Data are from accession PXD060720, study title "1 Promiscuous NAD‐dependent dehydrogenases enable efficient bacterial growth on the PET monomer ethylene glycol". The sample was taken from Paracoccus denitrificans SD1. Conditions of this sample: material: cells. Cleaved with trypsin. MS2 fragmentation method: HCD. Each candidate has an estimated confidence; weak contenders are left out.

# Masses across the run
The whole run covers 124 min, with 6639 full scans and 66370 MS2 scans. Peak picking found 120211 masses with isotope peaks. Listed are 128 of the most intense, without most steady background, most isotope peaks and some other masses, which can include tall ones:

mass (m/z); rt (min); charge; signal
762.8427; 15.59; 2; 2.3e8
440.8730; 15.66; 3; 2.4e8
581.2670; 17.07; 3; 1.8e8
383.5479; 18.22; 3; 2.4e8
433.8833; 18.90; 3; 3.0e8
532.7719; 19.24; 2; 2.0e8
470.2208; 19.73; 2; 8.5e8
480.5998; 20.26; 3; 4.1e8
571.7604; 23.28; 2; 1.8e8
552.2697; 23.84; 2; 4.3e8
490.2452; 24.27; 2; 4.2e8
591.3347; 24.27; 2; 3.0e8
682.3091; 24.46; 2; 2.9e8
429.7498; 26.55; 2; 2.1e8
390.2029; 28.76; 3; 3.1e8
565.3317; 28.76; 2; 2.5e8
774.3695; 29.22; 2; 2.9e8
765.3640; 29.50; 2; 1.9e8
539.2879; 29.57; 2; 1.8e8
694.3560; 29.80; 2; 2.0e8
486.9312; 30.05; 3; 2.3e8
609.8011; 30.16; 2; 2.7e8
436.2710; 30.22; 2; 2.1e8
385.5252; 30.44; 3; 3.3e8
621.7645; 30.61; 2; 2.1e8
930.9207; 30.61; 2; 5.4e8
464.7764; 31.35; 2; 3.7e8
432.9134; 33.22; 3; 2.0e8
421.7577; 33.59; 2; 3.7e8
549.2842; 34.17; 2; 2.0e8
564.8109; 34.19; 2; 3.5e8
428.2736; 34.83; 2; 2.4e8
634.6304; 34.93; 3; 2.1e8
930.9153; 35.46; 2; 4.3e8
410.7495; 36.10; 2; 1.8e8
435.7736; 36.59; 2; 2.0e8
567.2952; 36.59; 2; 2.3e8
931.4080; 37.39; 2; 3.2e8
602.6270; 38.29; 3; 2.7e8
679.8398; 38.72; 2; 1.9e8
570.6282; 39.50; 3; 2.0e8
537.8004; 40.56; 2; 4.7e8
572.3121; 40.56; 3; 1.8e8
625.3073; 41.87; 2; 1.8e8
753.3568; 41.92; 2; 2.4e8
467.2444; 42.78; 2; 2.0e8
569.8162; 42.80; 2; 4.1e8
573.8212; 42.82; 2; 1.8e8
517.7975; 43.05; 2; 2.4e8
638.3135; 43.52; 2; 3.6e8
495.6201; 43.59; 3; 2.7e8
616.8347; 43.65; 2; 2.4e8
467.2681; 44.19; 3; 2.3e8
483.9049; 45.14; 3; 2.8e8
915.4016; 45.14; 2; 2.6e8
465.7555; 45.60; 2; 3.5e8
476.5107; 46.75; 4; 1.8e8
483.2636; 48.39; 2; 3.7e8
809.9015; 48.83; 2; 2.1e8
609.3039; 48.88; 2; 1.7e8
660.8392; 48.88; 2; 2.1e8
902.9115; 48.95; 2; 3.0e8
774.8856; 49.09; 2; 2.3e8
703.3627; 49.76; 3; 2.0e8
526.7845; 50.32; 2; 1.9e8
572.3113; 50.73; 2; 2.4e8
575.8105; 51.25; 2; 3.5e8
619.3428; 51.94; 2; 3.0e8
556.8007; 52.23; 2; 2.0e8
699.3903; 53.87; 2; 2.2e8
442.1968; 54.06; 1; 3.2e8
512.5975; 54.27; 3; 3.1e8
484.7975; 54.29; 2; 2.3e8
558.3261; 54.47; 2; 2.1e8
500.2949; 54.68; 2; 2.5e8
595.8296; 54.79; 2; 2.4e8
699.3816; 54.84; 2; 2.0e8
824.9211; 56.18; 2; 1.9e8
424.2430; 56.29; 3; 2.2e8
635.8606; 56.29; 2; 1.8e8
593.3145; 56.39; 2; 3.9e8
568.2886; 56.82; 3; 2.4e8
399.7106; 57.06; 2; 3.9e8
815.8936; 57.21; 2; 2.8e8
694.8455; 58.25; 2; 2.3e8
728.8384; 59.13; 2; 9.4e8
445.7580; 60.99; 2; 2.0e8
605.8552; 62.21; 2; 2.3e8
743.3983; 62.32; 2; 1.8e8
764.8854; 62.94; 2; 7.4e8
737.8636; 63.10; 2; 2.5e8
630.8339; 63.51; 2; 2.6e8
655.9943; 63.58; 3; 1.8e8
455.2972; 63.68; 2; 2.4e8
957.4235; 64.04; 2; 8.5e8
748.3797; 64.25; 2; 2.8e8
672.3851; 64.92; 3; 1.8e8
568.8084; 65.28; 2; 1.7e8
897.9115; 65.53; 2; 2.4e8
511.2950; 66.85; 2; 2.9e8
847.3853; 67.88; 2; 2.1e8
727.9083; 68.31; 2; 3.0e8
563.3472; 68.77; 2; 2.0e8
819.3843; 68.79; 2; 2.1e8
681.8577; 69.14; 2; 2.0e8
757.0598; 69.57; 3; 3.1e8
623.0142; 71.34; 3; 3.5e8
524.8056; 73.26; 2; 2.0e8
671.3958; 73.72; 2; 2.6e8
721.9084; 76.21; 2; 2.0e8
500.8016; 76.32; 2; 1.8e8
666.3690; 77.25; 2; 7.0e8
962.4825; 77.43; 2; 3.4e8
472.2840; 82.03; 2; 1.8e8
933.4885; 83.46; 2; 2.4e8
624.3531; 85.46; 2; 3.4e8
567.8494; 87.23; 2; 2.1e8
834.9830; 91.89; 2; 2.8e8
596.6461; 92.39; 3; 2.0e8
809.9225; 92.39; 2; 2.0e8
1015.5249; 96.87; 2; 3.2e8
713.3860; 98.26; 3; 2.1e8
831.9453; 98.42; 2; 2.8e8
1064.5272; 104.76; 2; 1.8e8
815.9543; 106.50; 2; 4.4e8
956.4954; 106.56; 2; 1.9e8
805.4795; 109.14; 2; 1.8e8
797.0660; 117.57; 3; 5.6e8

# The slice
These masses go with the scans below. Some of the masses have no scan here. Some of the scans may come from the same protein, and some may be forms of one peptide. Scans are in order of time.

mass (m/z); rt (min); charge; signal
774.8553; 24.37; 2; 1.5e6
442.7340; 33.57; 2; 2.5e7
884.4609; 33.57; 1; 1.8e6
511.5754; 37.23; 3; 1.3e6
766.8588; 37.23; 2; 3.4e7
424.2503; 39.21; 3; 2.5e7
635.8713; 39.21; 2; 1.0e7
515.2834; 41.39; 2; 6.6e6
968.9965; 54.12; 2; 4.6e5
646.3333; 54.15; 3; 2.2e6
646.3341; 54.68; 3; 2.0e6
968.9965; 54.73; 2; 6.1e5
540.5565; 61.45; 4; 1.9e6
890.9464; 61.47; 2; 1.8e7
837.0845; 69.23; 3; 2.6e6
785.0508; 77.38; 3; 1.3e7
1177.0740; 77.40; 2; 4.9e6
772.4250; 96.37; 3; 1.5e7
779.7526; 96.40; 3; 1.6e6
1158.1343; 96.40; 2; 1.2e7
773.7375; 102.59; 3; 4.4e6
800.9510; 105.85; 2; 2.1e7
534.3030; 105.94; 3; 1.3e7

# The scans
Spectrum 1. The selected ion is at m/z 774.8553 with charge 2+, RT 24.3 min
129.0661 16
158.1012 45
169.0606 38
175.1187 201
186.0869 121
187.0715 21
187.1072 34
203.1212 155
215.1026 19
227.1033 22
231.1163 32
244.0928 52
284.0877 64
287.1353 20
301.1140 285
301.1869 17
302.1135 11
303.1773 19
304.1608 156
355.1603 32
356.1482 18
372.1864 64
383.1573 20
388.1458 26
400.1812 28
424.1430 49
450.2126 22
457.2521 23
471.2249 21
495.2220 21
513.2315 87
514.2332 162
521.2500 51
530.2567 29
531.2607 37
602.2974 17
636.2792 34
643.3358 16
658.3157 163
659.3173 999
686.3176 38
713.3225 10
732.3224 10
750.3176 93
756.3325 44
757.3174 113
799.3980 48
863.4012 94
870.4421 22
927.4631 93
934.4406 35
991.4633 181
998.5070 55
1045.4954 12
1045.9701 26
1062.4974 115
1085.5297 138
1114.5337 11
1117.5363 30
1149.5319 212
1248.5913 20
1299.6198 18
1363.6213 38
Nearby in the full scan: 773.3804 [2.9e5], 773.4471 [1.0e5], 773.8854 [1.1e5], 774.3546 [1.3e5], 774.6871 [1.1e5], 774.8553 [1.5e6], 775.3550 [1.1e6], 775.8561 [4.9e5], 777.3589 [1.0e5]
Potential peptides:
1. GQDVSAGALNDAM(ox)QR - near certain
Source protein: Outer membrane protein assembly factor BamA (bamA, A1B971)
Marked peaks:
ion	m/z
b2-NH3	169.0606
y1	175.1187
b2	186.0869
b3-NH3	284.0877
SAGA internal	287.1353
b3	301.1140
y2	303.1773
a4	372.1864
b4-NH3	383.1573
b4	400.1812
y3	450.2126
y4-CH4SO	457.2521
y4	521.2500
y5	636.2792
y6-CH4SO	686.3176
y6	750.3176
b9	799.3980
y7	863.4012
y8-CH4SO	870.4421
y9-CH4SO	927.4631
y8	934.4406
y9	991.4633
y10-CH4SO	998.5070
y10	1062.4974
y11-CH4SO	1085.5297
y11	1149.5319
y12	1248.5913
y13-CH4SO	1299.6198
y13	1363.6213

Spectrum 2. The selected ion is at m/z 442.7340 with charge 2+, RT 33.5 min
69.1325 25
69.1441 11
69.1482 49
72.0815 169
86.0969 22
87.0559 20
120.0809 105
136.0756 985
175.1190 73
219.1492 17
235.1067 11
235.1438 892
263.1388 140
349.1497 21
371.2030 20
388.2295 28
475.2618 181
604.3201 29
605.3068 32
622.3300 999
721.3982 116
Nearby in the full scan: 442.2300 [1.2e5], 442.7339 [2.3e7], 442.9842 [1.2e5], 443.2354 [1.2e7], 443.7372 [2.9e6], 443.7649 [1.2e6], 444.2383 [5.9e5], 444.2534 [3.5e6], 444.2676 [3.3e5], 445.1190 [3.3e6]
Potential peptides:
1. YVFSNVR - near certain
Source protein: Outer membrane protein assembly factor BamA (bamA, A1B971)
Marked peaks:
ion	m/z
imm. V	72.0815
imm. N	87.0559
imm. F	120.0809
imm. Y	136.0756
y1	175.1190
FS internal	235.1067
a2	235.1438
b2	263.1388
FSN internal	349.1497
y3-NH3	371.2030
y3	388.2295
y4	475.2618
y5-H2O	604.3201
y5-NH3	605.3068
y5	622.3300
y6	721.3982

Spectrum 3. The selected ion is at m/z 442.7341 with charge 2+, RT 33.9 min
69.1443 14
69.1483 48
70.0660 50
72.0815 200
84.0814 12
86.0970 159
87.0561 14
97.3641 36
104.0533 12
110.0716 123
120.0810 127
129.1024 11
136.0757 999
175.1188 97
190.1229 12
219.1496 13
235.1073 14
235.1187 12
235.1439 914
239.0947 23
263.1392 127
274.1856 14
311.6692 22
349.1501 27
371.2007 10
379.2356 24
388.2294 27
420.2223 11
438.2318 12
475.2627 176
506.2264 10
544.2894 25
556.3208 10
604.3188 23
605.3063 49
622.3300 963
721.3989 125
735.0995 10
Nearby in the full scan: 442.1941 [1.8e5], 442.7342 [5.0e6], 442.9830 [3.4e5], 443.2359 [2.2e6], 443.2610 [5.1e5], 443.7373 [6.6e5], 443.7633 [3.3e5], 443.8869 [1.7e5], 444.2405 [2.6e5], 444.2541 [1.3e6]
The same precursor as scan 2 and at about the same time. Recurring here: scan 2's b2, y1, y3, y4, y5 and y6.
Potential peptides:
1. YVFSNVR - near certain
Source protein: Outer membrane protein assembly factor BamA (bamA, A1B971)
Marked peaks:
ion	m/z
imm. V	72.0815
imm. N	87.0561
imm. F	120.0810
imm. Y	136.0757
y1	175.1188
FS internal	235.1073
a2	235.1439
b2	263.1392
y2	274.1856
y5^2	311.6692
FSN internal	349.1501
y3-NH3	371.2007
y3	388.2294
y4	475.2627
y5-H2O	604.3188
y5-NH3	605.3063
y5	622.3300
y6	721.3989

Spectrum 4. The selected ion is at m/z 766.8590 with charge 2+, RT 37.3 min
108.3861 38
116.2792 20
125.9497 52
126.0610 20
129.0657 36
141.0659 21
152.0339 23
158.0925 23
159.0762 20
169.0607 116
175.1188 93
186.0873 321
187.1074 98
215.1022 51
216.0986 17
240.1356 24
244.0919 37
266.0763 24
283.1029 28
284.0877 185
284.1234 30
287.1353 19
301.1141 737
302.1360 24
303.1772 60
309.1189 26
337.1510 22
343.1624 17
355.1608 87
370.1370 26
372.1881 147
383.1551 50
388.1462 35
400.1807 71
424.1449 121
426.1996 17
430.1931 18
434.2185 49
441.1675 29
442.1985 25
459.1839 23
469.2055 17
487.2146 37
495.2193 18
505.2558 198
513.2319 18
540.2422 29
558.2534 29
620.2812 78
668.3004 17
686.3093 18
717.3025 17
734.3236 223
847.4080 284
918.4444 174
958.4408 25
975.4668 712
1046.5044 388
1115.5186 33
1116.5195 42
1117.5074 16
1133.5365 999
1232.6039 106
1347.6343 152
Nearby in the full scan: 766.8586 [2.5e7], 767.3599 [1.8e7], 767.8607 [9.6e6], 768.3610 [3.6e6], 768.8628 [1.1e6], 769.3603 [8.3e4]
Compared with scan 1, the neutral mass is about 15.99 Da lighter. The peaks in common include that scan's b2, b3, b4, y1 and y2. Shifted by that mass: that scan's y3 to 434.2185, y4 to 505.2558, y5 to 620.2812, y6 to 734.3236, y7 to 847.4080.
Potential peptides:
1. GQDVSAGALNDAMQR - near certain
Source protein: Outer membrane protein assembly factor BamA (bamA, A1B971)
Marked peaks:
ion	m/z
AG internal	129.0657
SA-H2O internal	141.0659
a2	158.0925
SA internal	159.0762
b2-NH3	169.0607
y1	175.1188
b2	186.0873
VS internal	187.1074
DV internal	215.1022
SAG internal	216.0986
QD internal	244.0919
b3-H2O	283.1029
b3-NH3	284.0877
DVS-H2O internal	284.1234
SAGA internal	287.1353
b3	301.1141
DVS internal	302.1360
y2	303.1772
QDV internal	343.1624
a4	372.1881
b4-NH3	383.1551
b4	400.1807
QDVS internal	430.1931
y3	434.2185
b5-H2O	469.2055
b5	487.2146
y4	505.2558
b6-H2O	540.2422
b6	558.2534
y5	620.2812
b8-H2O	668.3004
b8	686.3093
y6-NH3	717.3025
y6	734.3236
y7	847.4080
y8	918.4444
y9-NH3	958.4408
y9	975.4668
y10	1046.5044
y11-H2O	1115.5186
y11-NH3	1116.5195
y11	1133.5365
y12	1232.6039
y13	1347.6343

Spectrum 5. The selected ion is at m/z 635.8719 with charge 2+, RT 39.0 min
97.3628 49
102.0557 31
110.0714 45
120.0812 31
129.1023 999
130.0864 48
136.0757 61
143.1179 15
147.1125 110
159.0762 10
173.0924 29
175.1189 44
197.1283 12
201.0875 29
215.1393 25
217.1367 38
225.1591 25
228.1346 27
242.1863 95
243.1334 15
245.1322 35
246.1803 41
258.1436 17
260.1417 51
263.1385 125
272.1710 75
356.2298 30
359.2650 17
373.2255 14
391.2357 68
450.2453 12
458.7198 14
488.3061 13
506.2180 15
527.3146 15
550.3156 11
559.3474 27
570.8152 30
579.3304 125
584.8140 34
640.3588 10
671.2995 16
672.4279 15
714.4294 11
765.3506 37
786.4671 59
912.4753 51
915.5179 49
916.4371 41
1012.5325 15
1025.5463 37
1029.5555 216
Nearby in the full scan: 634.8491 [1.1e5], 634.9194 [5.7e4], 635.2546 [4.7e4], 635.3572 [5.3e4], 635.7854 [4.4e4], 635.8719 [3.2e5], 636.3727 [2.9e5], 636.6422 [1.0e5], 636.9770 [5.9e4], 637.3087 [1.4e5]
Potential peptides:
1. LKNENLAEIVK - near certain
Source protein: Outer membrane protein assembly factor BamA (bamA, A1B971)
Marked peaks:
ion	m/z
imm. E	102.0557
y1-H2O	129.1023
y1-NH3	130.0864
y1	147.1125
b2-NH3	225.1591
b2	242.1863
y2	246.1803
b3	356.2298
y3	359.2650
y4	488.3061
y5	559.3474
y10-NH3^2	570.8152
y10^2	579.3304
y6	672.4279
y7	786.4671
b8	912.4753
y8	915.5179
y9-NH3	1012.5325
y9	1029.5555

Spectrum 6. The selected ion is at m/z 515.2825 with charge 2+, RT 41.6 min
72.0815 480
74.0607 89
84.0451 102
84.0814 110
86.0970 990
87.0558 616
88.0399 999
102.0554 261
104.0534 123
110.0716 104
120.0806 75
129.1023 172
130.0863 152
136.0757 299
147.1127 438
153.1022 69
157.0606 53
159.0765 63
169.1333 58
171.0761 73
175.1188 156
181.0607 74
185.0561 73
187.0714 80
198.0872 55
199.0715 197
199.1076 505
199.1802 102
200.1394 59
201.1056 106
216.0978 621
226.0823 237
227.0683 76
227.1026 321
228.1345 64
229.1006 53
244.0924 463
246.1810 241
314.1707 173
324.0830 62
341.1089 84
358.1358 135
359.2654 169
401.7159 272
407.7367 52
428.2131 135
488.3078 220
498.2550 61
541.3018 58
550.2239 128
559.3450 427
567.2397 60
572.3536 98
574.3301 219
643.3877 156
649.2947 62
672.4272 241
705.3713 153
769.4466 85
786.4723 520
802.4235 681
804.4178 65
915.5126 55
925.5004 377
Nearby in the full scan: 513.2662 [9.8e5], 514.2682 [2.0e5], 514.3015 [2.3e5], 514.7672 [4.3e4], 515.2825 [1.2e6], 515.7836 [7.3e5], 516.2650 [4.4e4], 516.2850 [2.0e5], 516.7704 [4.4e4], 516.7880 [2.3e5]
Compared with scan 5, this peptide measures about 241.18 Da lighter. The peaks in common include scan 5's y1, y2, y3, y4, y5, y6, y7 and y8.
Potential peptides:
1. NENLAEIVK - near certain
Source protein: Outer membrane protein assembly factor BamA (bamA, A1B971)
Marked peaks:
ion	m/z
imm. V	72.0815
imm. E-H2O	84.0451
imm. K-NH3	84.0814
imm. L/I	86.0970
a1	87.0558
imm. E	102.0554
y1-H2O	129.1023
y1-NH3	130.0863
y1	147.1127
NL-CO internal	200.1394
a2	216.0978
b2-H2O	226.0823
b2-NH3	227.0683
NL internal	228.1345
b2	244.0924
y2	246.1810
LAE internal	314.1707
b3-NH3	341.1089
b3	358.1358
y3	359.2654
ENLA internal	428.2131
y4	488.3078
y5	559.3450
y6	672.4272
y7-NH3	769.4466
y7	786.4723
y8	915.5126

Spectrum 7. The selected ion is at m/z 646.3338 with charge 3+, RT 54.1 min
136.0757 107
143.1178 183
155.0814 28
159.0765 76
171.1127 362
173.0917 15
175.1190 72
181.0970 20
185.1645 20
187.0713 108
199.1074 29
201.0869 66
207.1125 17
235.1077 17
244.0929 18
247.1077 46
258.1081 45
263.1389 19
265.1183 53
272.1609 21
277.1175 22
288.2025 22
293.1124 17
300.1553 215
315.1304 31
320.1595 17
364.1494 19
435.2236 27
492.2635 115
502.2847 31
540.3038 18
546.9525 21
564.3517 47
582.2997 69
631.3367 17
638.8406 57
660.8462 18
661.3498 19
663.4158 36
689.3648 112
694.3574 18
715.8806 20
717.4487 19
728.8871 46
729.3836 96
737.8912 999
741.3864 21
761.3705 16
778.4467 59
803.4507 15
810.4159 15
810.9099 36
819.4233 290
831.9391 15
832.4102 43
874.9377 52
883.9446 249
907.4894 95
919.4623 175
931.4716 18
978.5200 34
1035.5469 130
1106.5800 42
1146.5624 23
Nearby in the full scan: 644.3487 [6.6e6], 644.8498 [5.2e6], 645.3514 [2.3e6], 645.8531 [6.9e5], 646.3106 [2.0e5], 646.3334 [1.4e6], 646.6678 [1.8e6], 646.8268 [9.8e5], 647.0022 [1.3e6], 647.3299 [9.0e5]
Potential peptides:
1. VAEYPTINTVAFEGNRR - near certain
Source protein: Outer membrane protein assembly factor BamA (bamA, A1B971)
Marked peaks:
ion	m/z
imm. Y	136.0757
a2	143.1178
b2	171.1127
AE-CO internal	173.0917
y1	175.1190
PT-H2O internal	181.0970
PT internal	199.1074
AE internal	201.0869
EY-CO internal	265.1183
a3	272.1609
FE internal	277.1175
EY internal	293.1124
b3	300.1553
AEY internal	364.1494
y4	502.2847
y10^2	582.2997
y11^2	638.8406
y12^2	689.3648
y13-H2O^2	728.8871
y13-NH3^2	729.3836
y13^2	737.8912
y6-NH3	761.3705
y14-H2O^2	810.4159
y14-NH3^2	810.9099
y14^2	819.4233
y7-NH3	832.4102
y15-H2O^2	874.9377
y15^2	883.9446
y16^2	919.4623
y8-NH3	931.4716
y10-NH3	1146.5624
Further peaks fit a co-eluting peptide: DAAGAEDVYILR/2 at m/z 646.83, with b2 187.0713, b3 258.1081, y2 288.2025, b4 315.1304, y4 564.3517, y5 663.4158, y6 778.4467, y7 907.4894, y8 978.5200, y9 1035.5469, y10 1106.5800

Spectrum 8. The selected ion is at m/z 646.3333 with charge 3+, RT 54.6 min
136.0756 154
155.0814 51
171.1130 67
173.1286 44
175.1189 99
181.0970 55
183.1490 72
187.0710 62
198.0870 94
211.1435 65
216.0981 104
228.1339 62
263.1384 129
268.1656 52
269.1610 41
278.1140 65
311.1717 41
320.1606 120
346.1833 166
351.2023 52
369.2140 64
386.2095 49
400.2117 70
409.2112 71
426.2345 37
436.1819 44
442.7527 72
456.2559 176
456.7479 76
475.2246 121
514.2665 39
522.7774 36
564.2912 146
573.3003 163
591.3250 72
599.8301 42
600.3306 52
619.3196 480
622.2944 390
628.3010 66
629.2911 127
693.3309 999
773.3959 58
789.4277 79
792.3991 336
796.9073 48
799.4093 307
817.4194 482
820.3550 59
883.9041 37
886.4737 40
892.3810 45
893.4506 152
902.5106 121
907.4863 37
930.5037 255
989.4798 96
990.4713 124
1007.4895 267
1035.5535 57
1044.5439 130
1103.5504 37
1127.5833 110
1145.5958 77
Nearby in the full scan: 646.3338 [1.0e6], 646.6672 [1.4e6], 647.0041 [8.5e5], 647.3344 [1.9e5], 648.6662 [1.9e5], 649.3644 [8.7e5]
Potential peptides:
1. RVAEYPTINTVAFEGNR - near certain
Source protein: Outer membrane protein assembly factor BamA (bamA, A1B971)
Marked peaks:
ion	m/z
imm. Y	136.0756
VA internal	171.1130
y1	175.1189
EG internal	187.0710
NT-H2O internal	198.0870
NT internal	216.0981
IN internal	228.1339
y3	346.1833
b7-H2O^2	400.2117
b7^2	409.2112
PTIN internal	426.2345
b4	456.2559
b8-H2O^2	456.7479
y4	475.2246
b9-NH3^2	514.2665
b9^2	522.7774
b10-H2O^2	564.2912
b10^2	573.3003
a5	591.3250
b5	619.3196
y5	622.2944
y6	693.3309
a7	789.4277
y7	792.3991
b7-H2O	799.4093
b7	817.4194
y8	893.4506
a8	902.5106
b8	930.5037
y9-H2O	989.4798
y9-NH3	990.4713
y9	1007.4895
b9	1044.5439
y10-NH3	1103.5504
b10-H2O	1127.5833
b10	1145.5958

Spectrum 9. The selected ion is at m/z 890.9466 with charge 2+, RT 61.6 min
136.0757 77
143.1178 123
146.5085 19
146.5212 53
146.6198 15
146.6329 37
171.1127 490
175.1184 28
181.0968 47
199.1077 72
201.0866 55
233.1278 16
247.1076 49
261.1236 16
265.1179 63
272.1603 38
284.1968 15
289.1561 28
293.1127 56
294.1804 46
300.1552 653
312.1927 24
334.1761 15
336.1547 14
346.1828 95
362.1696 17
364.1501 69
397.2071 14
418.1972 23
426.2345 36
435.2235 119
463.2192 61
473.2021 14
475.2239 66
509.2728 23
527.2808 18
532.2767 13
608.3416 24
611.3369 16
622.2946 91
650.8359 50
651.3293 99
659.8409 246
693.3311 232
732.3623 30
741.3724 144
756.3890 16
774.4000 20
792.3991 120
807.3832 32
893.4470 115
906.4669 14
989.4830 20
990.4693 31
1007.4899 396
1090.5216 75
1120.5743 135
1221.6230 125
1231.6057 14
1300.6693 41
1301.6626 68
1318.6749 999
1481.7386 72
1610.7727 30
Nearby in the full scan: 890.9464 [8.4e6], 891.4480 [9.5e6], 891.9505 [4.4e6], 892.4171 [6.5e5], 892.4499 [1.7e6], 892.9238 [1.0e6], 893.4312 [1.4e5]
Relative to scan 8, this peptide measures about 156.10 Da lighter. Shared peaks include that scan's y1, y3, y4, y5, y6, y7, y8 and y9. Shifted by that mass: that scan's b4 to 300.1552 (b3 here), b5 to 463.2192 (b4 here), b8 to 774.4000 (b7 here).
Potential peptides:
1. VAEYPTINTVAFEGNR - near certain
Source protein: Outer membrane protein assembly factor BamA (bamA, A1B971)
Marked peaks:
ion	m/z
imm. Y	136.0757
a2	143.1178
b2	171.1127
y1	175.1184
PT-H2O internal	181.0968
PT internal	199.1077
AE internal	201.0866
YP-CO internal	233.1278
YP internal	261.1236
EY-CO internal	265.1179
a3	272.1603
EY internal	293.1127
PTI-H2O internal	294.1804
b3	300.1552
PTI internal	312.1927
y3	346.1828
YPT internal	362.1696
AEY internal	364.1501
PTIN internal	426.2345
a4	435.2235
b4	463.2192
y4	475.2239
PTINT internal	527.2808
y5	622.2946
y12-H2O^2	650.8359
y12-NH3^2	651.3293
y12^2	659.8409
y6	693.3311
y13-H2O^2	732.3623
y13^2	741.3724
b7-H2O	756.3890
b7	774.4000
y7	792.3991
y8	893.4470
y9-NH3	990.4693
y9	1007.4899
y10	1120.5743
y11	1221.6230
y12-H2O	1300.6693
y12	1318.6749
y13	1481.7386
y14	1610.7727

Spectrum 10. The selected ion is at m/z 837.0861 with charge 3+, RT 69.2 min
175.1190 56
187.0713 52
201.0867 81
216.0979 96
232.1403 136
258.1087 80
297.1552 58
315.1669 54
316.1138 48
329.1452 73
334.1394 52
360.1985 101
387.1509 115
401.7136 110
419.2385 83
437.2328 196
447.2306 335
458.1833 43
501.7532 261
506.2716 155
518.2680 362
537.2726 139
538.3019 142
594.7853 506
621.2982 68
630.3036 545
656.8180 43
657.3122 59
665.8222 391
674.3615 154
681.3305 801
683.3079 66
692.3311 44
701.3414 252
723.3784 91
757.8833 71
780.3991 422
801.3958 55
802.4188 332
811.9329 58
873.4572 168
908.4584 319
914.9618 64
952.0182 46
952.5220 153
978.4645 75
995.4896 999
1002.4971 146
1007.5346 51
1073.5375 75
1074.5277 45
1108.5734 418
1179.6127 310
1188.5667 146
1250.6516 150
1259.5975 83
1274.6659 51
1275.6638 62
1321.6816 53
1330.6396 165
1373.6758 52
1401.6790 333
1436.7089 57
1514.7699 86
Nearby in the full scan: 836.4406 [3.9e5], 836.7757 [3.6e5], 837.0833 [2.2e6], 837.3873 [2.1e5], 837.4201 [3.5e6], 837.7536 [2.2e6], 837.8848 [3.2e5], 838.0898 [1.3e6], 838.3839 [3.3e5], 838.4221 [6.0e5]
Potential peptides:
1. RVYSPAQAEADAAAISQVYASQGR - near certain
Source protein: Outer membrane protein assembly factor BamA (bamA, A1B971)
Marked peaks:
ion	m/z
y1	175.1190
AD internal	187.0713
AE internal	201.0867
SQ internal	216.0979
y2	232.1403
ADA internal	258.1087
PAQ internal	297.1552
SQV internal	315.1669
EAD internal	316.1138
QAE internal	329.1452
y3	360.1985
AEAD internal	387.1509
b7^2	401.7136
b3	419.2385
b8^2	437.2328
y4	447.2306
b9^2	501.7532
b4	506.2716
y5	518.2680
b10^2	537.2726
b11^2	594.7853
b12-H2O^2	621.2982
b12^2	630.3036
b13-H2O^2	656.8180
b13-NH3^2	657.3122
b13^2	665.8222
b6	674.3615
y6	681.3305
b14-H2O^2	692.3311
b14^2	701.3414
b15^2	757.8833
y7	780.3991
b16^2	801.3958
b7	802.4188
b8	873.4572
y8	908.4584
b18^2	914.9618
y9-NH3	978.4645
y9	995.4896
b9	1002.4971
b10	1073.5375
y10	1108.5734
y11	1179.6127
b11	1188.5667
y12	1250.6516
b12	1259.5975
y13	1321.6816
b13	1330.6396
a14	1373.6758
b14	1401.6790
y14	1436.7089
b15	1514.7699

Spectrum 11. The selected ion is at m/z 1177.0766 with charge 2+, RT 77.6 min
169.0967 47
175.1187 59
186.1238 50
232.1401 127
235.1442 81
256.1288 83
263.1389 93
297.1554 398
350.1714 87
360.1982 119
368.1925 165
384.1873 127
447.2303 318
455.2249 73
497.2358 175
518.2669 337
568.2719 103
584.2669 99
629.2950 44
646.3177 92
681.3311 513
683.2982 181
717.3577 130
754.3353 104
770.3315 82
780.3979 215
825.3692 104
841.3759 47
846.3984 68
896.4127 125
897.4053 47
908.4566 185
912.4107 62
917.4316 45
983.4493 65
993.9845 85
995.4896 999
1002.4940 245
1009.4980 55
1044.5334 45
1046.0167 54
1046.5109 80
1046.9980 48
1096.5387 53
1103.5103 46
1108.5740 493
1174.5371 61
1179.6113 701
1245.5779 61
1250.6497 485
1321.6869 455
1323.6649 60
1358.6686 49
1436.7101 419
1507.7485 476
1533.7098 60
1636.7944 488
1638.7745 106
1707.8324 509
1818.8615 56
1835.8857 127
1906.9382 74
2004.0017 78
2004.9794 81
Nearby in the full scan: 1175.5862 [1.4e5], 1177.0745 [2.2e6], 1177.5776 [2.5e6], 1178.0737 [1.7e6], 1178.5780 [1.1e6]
Against scan 10, this peptide measures about 156.10 Da lighter. Shared peaks include scan 10's y7, y8, y9, y10, y11, y12, y13 and y14. Shifted by that mass: that scan's b3 to 263.1389 (b2 here), b4 to 350.1714 (b3 here), b6 to 518.2669 (b5 here), b7 to 646.3177 (b6 here), b8 to 717.3577 (b7 here).
Potential peptides:
1. VYSPAQAEADAAAISQVYASQGR - near certain
Source protein: Outer membrane protein assembly factor BamA (bamA, A1B971)
Marked peaks:
ion	m/z
PA internal	169.0967
y1	175.1187
y2	232.1401
a2	235.1442
SPA internal	256.1288
b2	263.1389
PAQ internal	297.1554
b3	350.1714
y3	360.1982
PAQA internal	368.1925
SPAQ internal	384.1873
PAQAE internal	497.2358
b5	518.2669
PAQAEA internal	568.2719
b6-NH3	629.2950
b6	646.3177
y6	681.3311
b7	717.3577
y7	780.3979
b8	846.3984
y8	908.4566
b9	917.4316
y20-NH3^2	993.9845
y9	995.4896
y20^2	1002.4940
y21^2	1046.0167
y21^2 iso1	1046.5109
b11	1103.5103
y10	1108.5740
b12	1174.5371
y11	1179.6113
b13	1245.5779
y12	1250.6497
y13	1321.6869
b14	1358.6686
y14	1436.7101
y15	1507.7485
y16	1636.7944
y17	1707.8324
b18-NH3	1818.8615
b18	1835.8857

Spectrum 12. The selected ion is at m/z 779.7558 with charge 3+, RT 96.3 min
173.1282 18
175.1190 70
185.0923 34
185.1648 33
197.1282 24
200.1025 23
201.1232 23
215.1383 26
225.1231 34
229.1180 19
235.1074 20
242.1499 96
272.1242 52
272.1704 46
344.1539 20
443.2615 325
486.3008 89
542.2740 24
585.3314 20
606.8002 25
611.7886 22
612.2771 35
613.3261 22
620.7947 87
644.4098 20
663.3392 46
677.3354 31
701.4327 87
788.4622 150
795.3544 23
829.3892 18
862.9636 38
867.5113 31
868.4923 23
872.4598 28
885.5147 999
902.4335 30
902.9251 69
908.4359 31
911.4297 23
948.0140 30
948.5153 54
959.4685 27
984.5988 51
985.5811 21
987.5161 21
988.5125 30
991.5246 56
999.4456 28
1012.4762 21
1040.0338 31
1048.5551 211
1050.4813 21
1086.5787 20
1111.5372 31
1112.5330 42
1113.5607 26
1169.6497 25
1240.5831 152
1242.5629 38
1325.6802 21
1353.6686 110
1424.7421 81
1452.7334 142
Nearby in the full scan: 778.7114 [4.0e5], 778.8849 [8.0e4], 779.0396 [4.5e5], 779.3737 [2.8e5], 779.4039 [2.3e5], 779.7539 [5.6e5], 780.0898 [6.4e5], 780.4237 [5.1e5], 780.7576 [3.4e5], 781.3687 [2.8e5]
Potential peptides:
1. LQNSGLFETVELVPSGGTLVVR with a sodium ion in place of a proton (+21.982 Da) (unlocalised) - very likely
Source protein: Outer membrane protein assembly factor BamA (bamA, A1B971)
Marked peaks:
ion	m/z
TV-CO internal	173.1282
y1	175.1190
PS internal	185.0923
VP internal	197.1282
TV internal	201.1232
TL internal	215.1383
b2-NH3	225.1231
VE internal	229.1180
b2	242.1499
y9^2	443.2615
a6	585.3314
b6	613.3261
y6	644.4098
y7	701.4327
y8	788.4622
y16^2	862.9636
y9-H2O	867.5113
y9-NH3	868.4923
y9	885.5147
b8	911.4297
y18^2	948.0140
y18^2 iso1	948.5153
y19^2	991.5246
b9	1012.4762
y20-NH3^2	1040.0338
y20^2	1048.5551
b10	1111.5372
b10 iso1	1112.5330
b11	1240.5831
a12	1325.6802
b12	1353.6686
a13	1424.7421
b13	1452.7334

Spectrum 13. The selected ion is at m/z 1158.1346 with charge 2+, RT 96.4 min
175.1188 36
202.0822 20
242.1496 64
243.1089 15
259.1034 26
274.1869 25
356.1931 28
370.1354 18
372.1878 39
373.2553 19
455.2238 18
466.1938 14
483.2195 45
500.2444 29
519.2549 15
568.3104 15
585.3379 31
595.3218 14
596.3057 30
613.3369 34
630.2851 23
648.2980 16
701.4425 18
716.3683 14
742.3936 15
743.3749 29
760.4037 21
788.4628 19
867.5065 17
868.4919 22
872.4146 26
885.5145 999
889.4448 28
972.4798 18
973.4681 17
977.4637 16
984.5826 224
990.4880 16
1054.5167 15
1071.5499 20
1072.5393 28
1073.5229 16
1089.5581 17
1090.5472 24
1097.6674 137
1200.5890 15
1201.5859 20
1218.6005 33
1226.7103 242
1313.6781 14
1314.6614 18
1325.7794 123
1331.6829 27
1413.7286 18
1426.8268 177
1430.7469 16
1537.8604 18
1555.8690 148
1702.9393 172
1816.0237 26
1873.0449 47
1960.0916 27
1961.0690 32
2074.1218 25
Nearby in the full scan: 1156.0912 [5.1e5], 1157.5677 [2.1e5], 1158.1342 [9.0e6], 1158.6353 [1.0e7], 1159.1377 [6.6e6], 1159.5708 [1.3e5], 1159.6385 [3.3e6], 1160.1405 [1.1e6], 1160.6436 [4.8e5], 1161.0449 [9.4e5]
Relative to scan 12, this peptide measures about 21.99 Da lighter. Shared peaks include that scan's b2, b6, y1, y8 and y9. Shifted by that mass: scan 12's b8 to 889.4448, b9 to 990.4880, b10 to 1089.5581, b11 to 1218.6005, b12 to 1331.6829.
Potential peptides:
1. LQNSGLFETVELVPSGGTLVVR - likely
2. QLNSGLFETVELVPSGGTLVVR - long shot
The peaks leave doubt about the order of one residue pair.
Source protein: Outer membrane protein assembly factor BamA (bamA, A1B971), if the peptide is right
Marked peaks (best match):
ion	m/z
y1	175.1188
NS internal	202.0822
b2	242.1496
QN internal	243.1089
NSG internal	259.1034
y2	274.1869
b3	356.1931
NSGL internal	372.1878
y3	373.2553
b5-NH3	483.2195
b5	500.2444
a6	585.3379
b6-H2O	595.3218
b6-NH3	596.3057
b6	613.3369
b7-H2O	742.3936
b7-NH3	743.3749
b7	760.4037
y8	788.4628
y9-H2O	867.5065
y9-NH3	868.4919
b8-NH3	872.4146
y9	885.5145
b8	889.4448
b9-H2O	972.4798
b9-NH3	973.4681
y10	984.5826
b9	990.4880
b10-H2O	1071.5499
b10-NH3	1072.5393
b10	1089.5581
y11	1097.6674
b11-H2O	1200.5890
b11-H2O iso1	1201.5859
b11	1218.6005
y12	1226.7103
b12-H2O	1313.6781
b12-NH3	1314.6614
y13	1325.7794
b12	1331.6829
b13-NH3	1413.7286
y14	1426.8268
b13	1430.7469
y15-H2O	1537.8604
y15	1555.8690
y16	1702.9393
y17	1816.0237
y18	1873.0449
y19	1960.0916
y20	2074.1218

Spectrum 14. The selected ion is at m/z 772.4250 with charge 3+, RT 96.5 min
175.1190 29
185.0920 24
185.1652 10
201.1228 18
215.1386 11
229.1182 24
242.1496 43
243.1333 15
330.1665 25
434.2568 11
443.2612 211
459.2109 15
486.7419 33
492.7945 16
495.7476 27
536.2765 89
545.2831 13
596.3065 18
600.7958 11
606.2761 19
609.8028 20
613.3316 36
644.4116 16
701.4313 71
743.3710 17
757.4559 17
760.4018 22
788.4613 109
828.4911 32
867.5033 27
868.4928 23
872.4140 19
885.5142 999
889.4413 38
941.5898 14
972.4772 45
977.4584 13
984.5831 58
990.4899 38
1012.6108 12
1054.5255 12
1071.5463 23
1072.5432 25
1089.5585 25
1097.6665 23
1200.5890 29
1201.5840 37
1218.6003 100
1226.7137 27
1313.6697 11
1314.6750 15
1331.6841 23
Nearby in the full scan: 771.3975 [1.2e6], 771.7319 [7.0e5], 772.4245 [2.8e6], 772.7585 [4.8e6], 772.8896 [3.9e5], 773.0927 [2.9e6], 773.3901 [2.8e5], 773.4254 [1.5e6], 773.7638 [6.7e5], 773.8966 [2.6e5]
Compared with scan 12, this peptide measures about 21.99 Da lighter. Shared peaks include scan 12's b2, b6, y1, y6, y7, y8, y9 and y9^2. Shifted by that mass: that scan's b8 to 889.4413, b9 to 990.4899, b10 to 1089.5585, b11 to 1218.6003, b12 to 1331.6841.
Potential peptides:
1. LQNSGLFETVELVPSGGTLVVR - near certain
Source protein: Outer membrane protein assembly factor BamA (bamA, A1B971)
Marked peaks:
ion	m/z
y1	175.1190
PS internal	185.0920
TV internal	201.1228
TL internal	215.1386
VE internal	229.1182
b2	242.1496
EL internal	243.1333
ETV internal	330.1665
y9-H2O^2	434.2568
y9^2	443.2612
ETVE internal	459.2109
y10^2	492.7945
b6-NH3	596.3065
b6	613.3316
y6	644.4116
y7	701.4313
b7-NH3	743.3710
b7	760.4018
y8	788.4613
y9-H2O	867.5033
y9-NH3	868.4928
b8-NH3	872.4140
y9	885.5142
b8	889.4413
b9-H2O	972.4772
y10	984.5831
b9	990.4899
b10-H2O	1071.5463
b10-H2O iso1	1072.5432
b10	1089.5585
y11	1097.6665
b11-H2O	1200.5890
b11-NH3	1201.5840
b11	1218.6003
y12	1226.7137
b12-H2O	1313.6697
b12-H2O iso1	1314.6750
b12	1331.6841

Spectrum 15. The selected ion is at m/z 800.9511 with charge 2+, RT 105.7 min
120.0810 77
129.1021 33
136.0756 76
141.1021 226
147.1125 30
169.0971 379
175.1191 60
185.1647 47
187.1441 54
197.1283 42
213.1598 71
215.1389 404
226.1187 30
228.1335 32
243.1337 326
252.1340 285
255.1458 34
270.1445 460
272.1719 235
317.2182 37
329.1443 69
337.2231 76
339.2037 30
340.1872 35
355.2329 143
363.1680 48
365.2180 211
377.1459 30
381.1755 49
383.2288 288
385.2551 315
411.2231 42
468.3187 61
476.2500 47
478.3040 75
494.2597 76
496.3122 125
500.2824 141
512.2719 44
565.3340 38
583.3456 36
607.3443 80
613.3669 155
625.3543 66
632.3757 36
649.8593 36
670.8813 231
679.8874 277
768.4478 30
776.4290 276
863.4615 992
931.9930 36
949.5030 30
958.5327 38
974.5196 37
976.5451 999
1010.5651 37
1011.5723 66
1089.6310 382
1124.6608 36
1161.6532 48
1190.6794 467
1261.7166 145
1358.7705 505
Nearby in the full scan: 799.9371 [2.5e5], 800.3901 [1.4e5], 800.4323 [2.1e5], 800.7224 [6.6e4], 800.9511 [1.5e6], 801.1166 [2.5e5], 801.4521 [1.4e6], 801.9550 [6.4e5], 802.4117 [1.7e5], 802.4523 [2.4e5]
Potential peptides:
1. IEPATILSYLDLPR - near certain
Source protein: Outer membrane protein assembly factor BamA (bamA, A1B971)
Marked peaks:
ion	m/z
imm. Y	136.0756
PA-CO internal	141.1021
PA internal	169.0971
y1	175.1191
a2	215.1389
b2	243.1337
PAT-H2O internal	252.1340
y2-NH3	255.1458
PAT internal	270.1445
y2	272.1719
b3	340.1872
a4	383.2288
y3	385.2551
b4	411.2231
b5-H2O	494.2597
PATIL internal	496.3122
y4	500.2824
b5	512.2719
PATILS internal	583.3456
b6-H2O	607.3443
y5	613.3669
b6	625.3543
y12-H2O^2	670.8813
y12^2	679.8874
y6	776.4290
y7	863.4615
y8-H2O	958.5327
y8	976.5451
y9	1089.6310
y10	1190.6794
y11	1261.7166
y12	1358.7705

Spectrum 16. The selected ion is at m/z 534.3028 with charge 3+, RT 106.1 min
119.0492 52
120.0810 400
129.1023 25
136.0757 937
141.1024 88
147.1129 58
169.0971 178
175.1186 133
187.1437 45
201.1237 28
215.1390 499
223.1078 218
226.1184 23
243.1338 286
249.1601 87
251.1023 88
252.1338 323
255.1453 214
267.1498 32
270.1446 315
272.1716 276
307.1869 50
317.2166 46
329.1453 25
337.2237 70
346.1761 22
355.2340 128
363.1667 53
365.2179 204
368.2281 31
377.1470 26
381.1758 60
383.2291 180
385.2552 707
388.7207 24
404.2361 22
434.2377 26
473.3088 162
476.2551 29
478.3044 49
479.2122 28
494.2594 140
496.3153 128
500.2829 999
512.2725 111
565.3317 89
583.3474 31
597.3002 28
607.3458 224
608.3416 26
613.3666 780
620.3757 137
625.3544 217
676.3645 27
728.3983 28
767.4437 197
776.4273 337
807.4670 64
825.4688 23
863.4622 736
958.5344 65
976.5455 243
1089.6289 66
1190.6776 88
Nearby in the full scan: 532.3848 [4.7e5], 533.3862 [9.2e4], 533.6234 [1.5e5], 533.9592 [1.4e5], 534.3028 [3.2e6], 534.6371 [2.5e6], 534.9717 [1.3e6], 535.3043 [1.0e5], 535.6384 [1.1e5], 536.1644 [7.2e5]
The same neutral mass as scan 15, at another charge and at about the same time. Shared peaks include that scan's y3, y4, y5, y6, y7, y8, y9 and y10.
Potential peptides:
1. IEPATILSYLDLPR - near certain
Source protein: Outer membrane protein assembly factor BamA (bamA, A1B971)
Marked peaks:
ion	m/z
imm. Y	136.0757
PA-CO internal	141.1024
PA internal	169.0971
y1	175.1186
LS internal	201.1237
a2	215.1390
SY-CO internal	223.1078
b2	243.1338
SY internal	251.1023
PAT-H2O internal	252.1338
y2-NH3	255.1453
PAT internal	270.1446
y2	272.1716
y5^2	307.1869
y3-NH3	368.2281
PATI internal	383.2291
y3	385.2552
y6^2	388.7207
SYLD internal	479.2122
b5-H2O	494.2594
PATIL internal	496.3153
y4	500.2829
b5	512.2725
PATILS internal	583.3474
b6-H2O	607.3458
y5	613.3666
b6	625.3544
y6	776.4273
b8-H2O	807.4670
b8	825.4688
y7	863.4622
y8-H2O	958.5344
y8	976.5455
y9	1089.6289
y10	1190.6776

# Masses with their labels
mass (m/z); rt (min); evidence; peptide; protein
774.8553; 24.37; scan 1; GQDVSAGALNDAM(ox)QR; bamA
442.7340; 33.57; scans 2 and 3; YVFSNVR; bamA
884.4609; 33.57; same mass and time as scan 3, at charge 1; YVFSNVR; bamA
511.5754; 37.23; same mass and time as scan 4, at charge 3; GQDVSAGALNDAMQR; bamA
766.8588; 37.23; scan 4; GQDVSAGALNDAMQR; bamA
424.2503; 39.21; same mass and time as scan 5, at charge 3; LKNENLAEIVK; bamA
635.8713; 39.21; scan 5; LKNENLAEIVK; bamA
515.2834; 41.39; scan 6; NENLAEIVK; bamA
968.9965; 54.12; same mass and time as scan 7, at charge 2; VAEYPTINTVAFEGNRR; bamA
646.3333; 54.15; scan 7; VAEYPTINTVAFEGNRR; bamA
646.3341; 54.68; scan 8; RVAEYPTINTVAFEGNR; bamA
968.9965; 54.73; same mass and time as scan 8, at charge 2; RVAEYPTINTVAFEGNR; bamA
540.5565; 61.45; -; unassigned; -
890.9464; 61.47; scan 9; VAEYPTINTVAFEGNR; bamA
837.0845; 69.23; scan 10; RVYSPAQAEADAAAISQVYASQGR; bamA
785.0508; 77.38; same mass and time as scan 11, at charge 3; VYSPAQAEADAAAISQVYASQGR; bamA
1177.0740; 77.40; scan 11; VYSPAQAEADAAAISQVYASQGR; bamA
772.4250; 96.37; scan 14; LQNSGLFETVELVPSGGTLVVR; bamA
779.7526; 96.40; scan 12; LQNSGLFETVELVPSGGTLVVR with a sodium ion in place of a proton (+21.982 Da); the site is not settled; bamA
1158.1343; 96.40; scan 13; LQNSGLFETVELVPSGGTLVVR (uncertain); bamA, if the peptide is right
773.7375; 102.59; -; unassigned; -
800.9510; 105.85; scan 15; IEPATILSYLDLPR; bamA
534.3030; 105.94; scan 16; IEPATILSYLDLPR; bamA

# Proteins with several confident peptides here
- Scans 1, 2, 3, 4, 5, 6, 7, 8, 9, 10, 11, 12, 14, 15 and 16: 11 peptides of Outer membrane protein assembly factor BamA (bamA, A1B971). These scans cover residues 33-39, 46-124 and 129-152 of its 782 residues. Scan 13 may belong here too.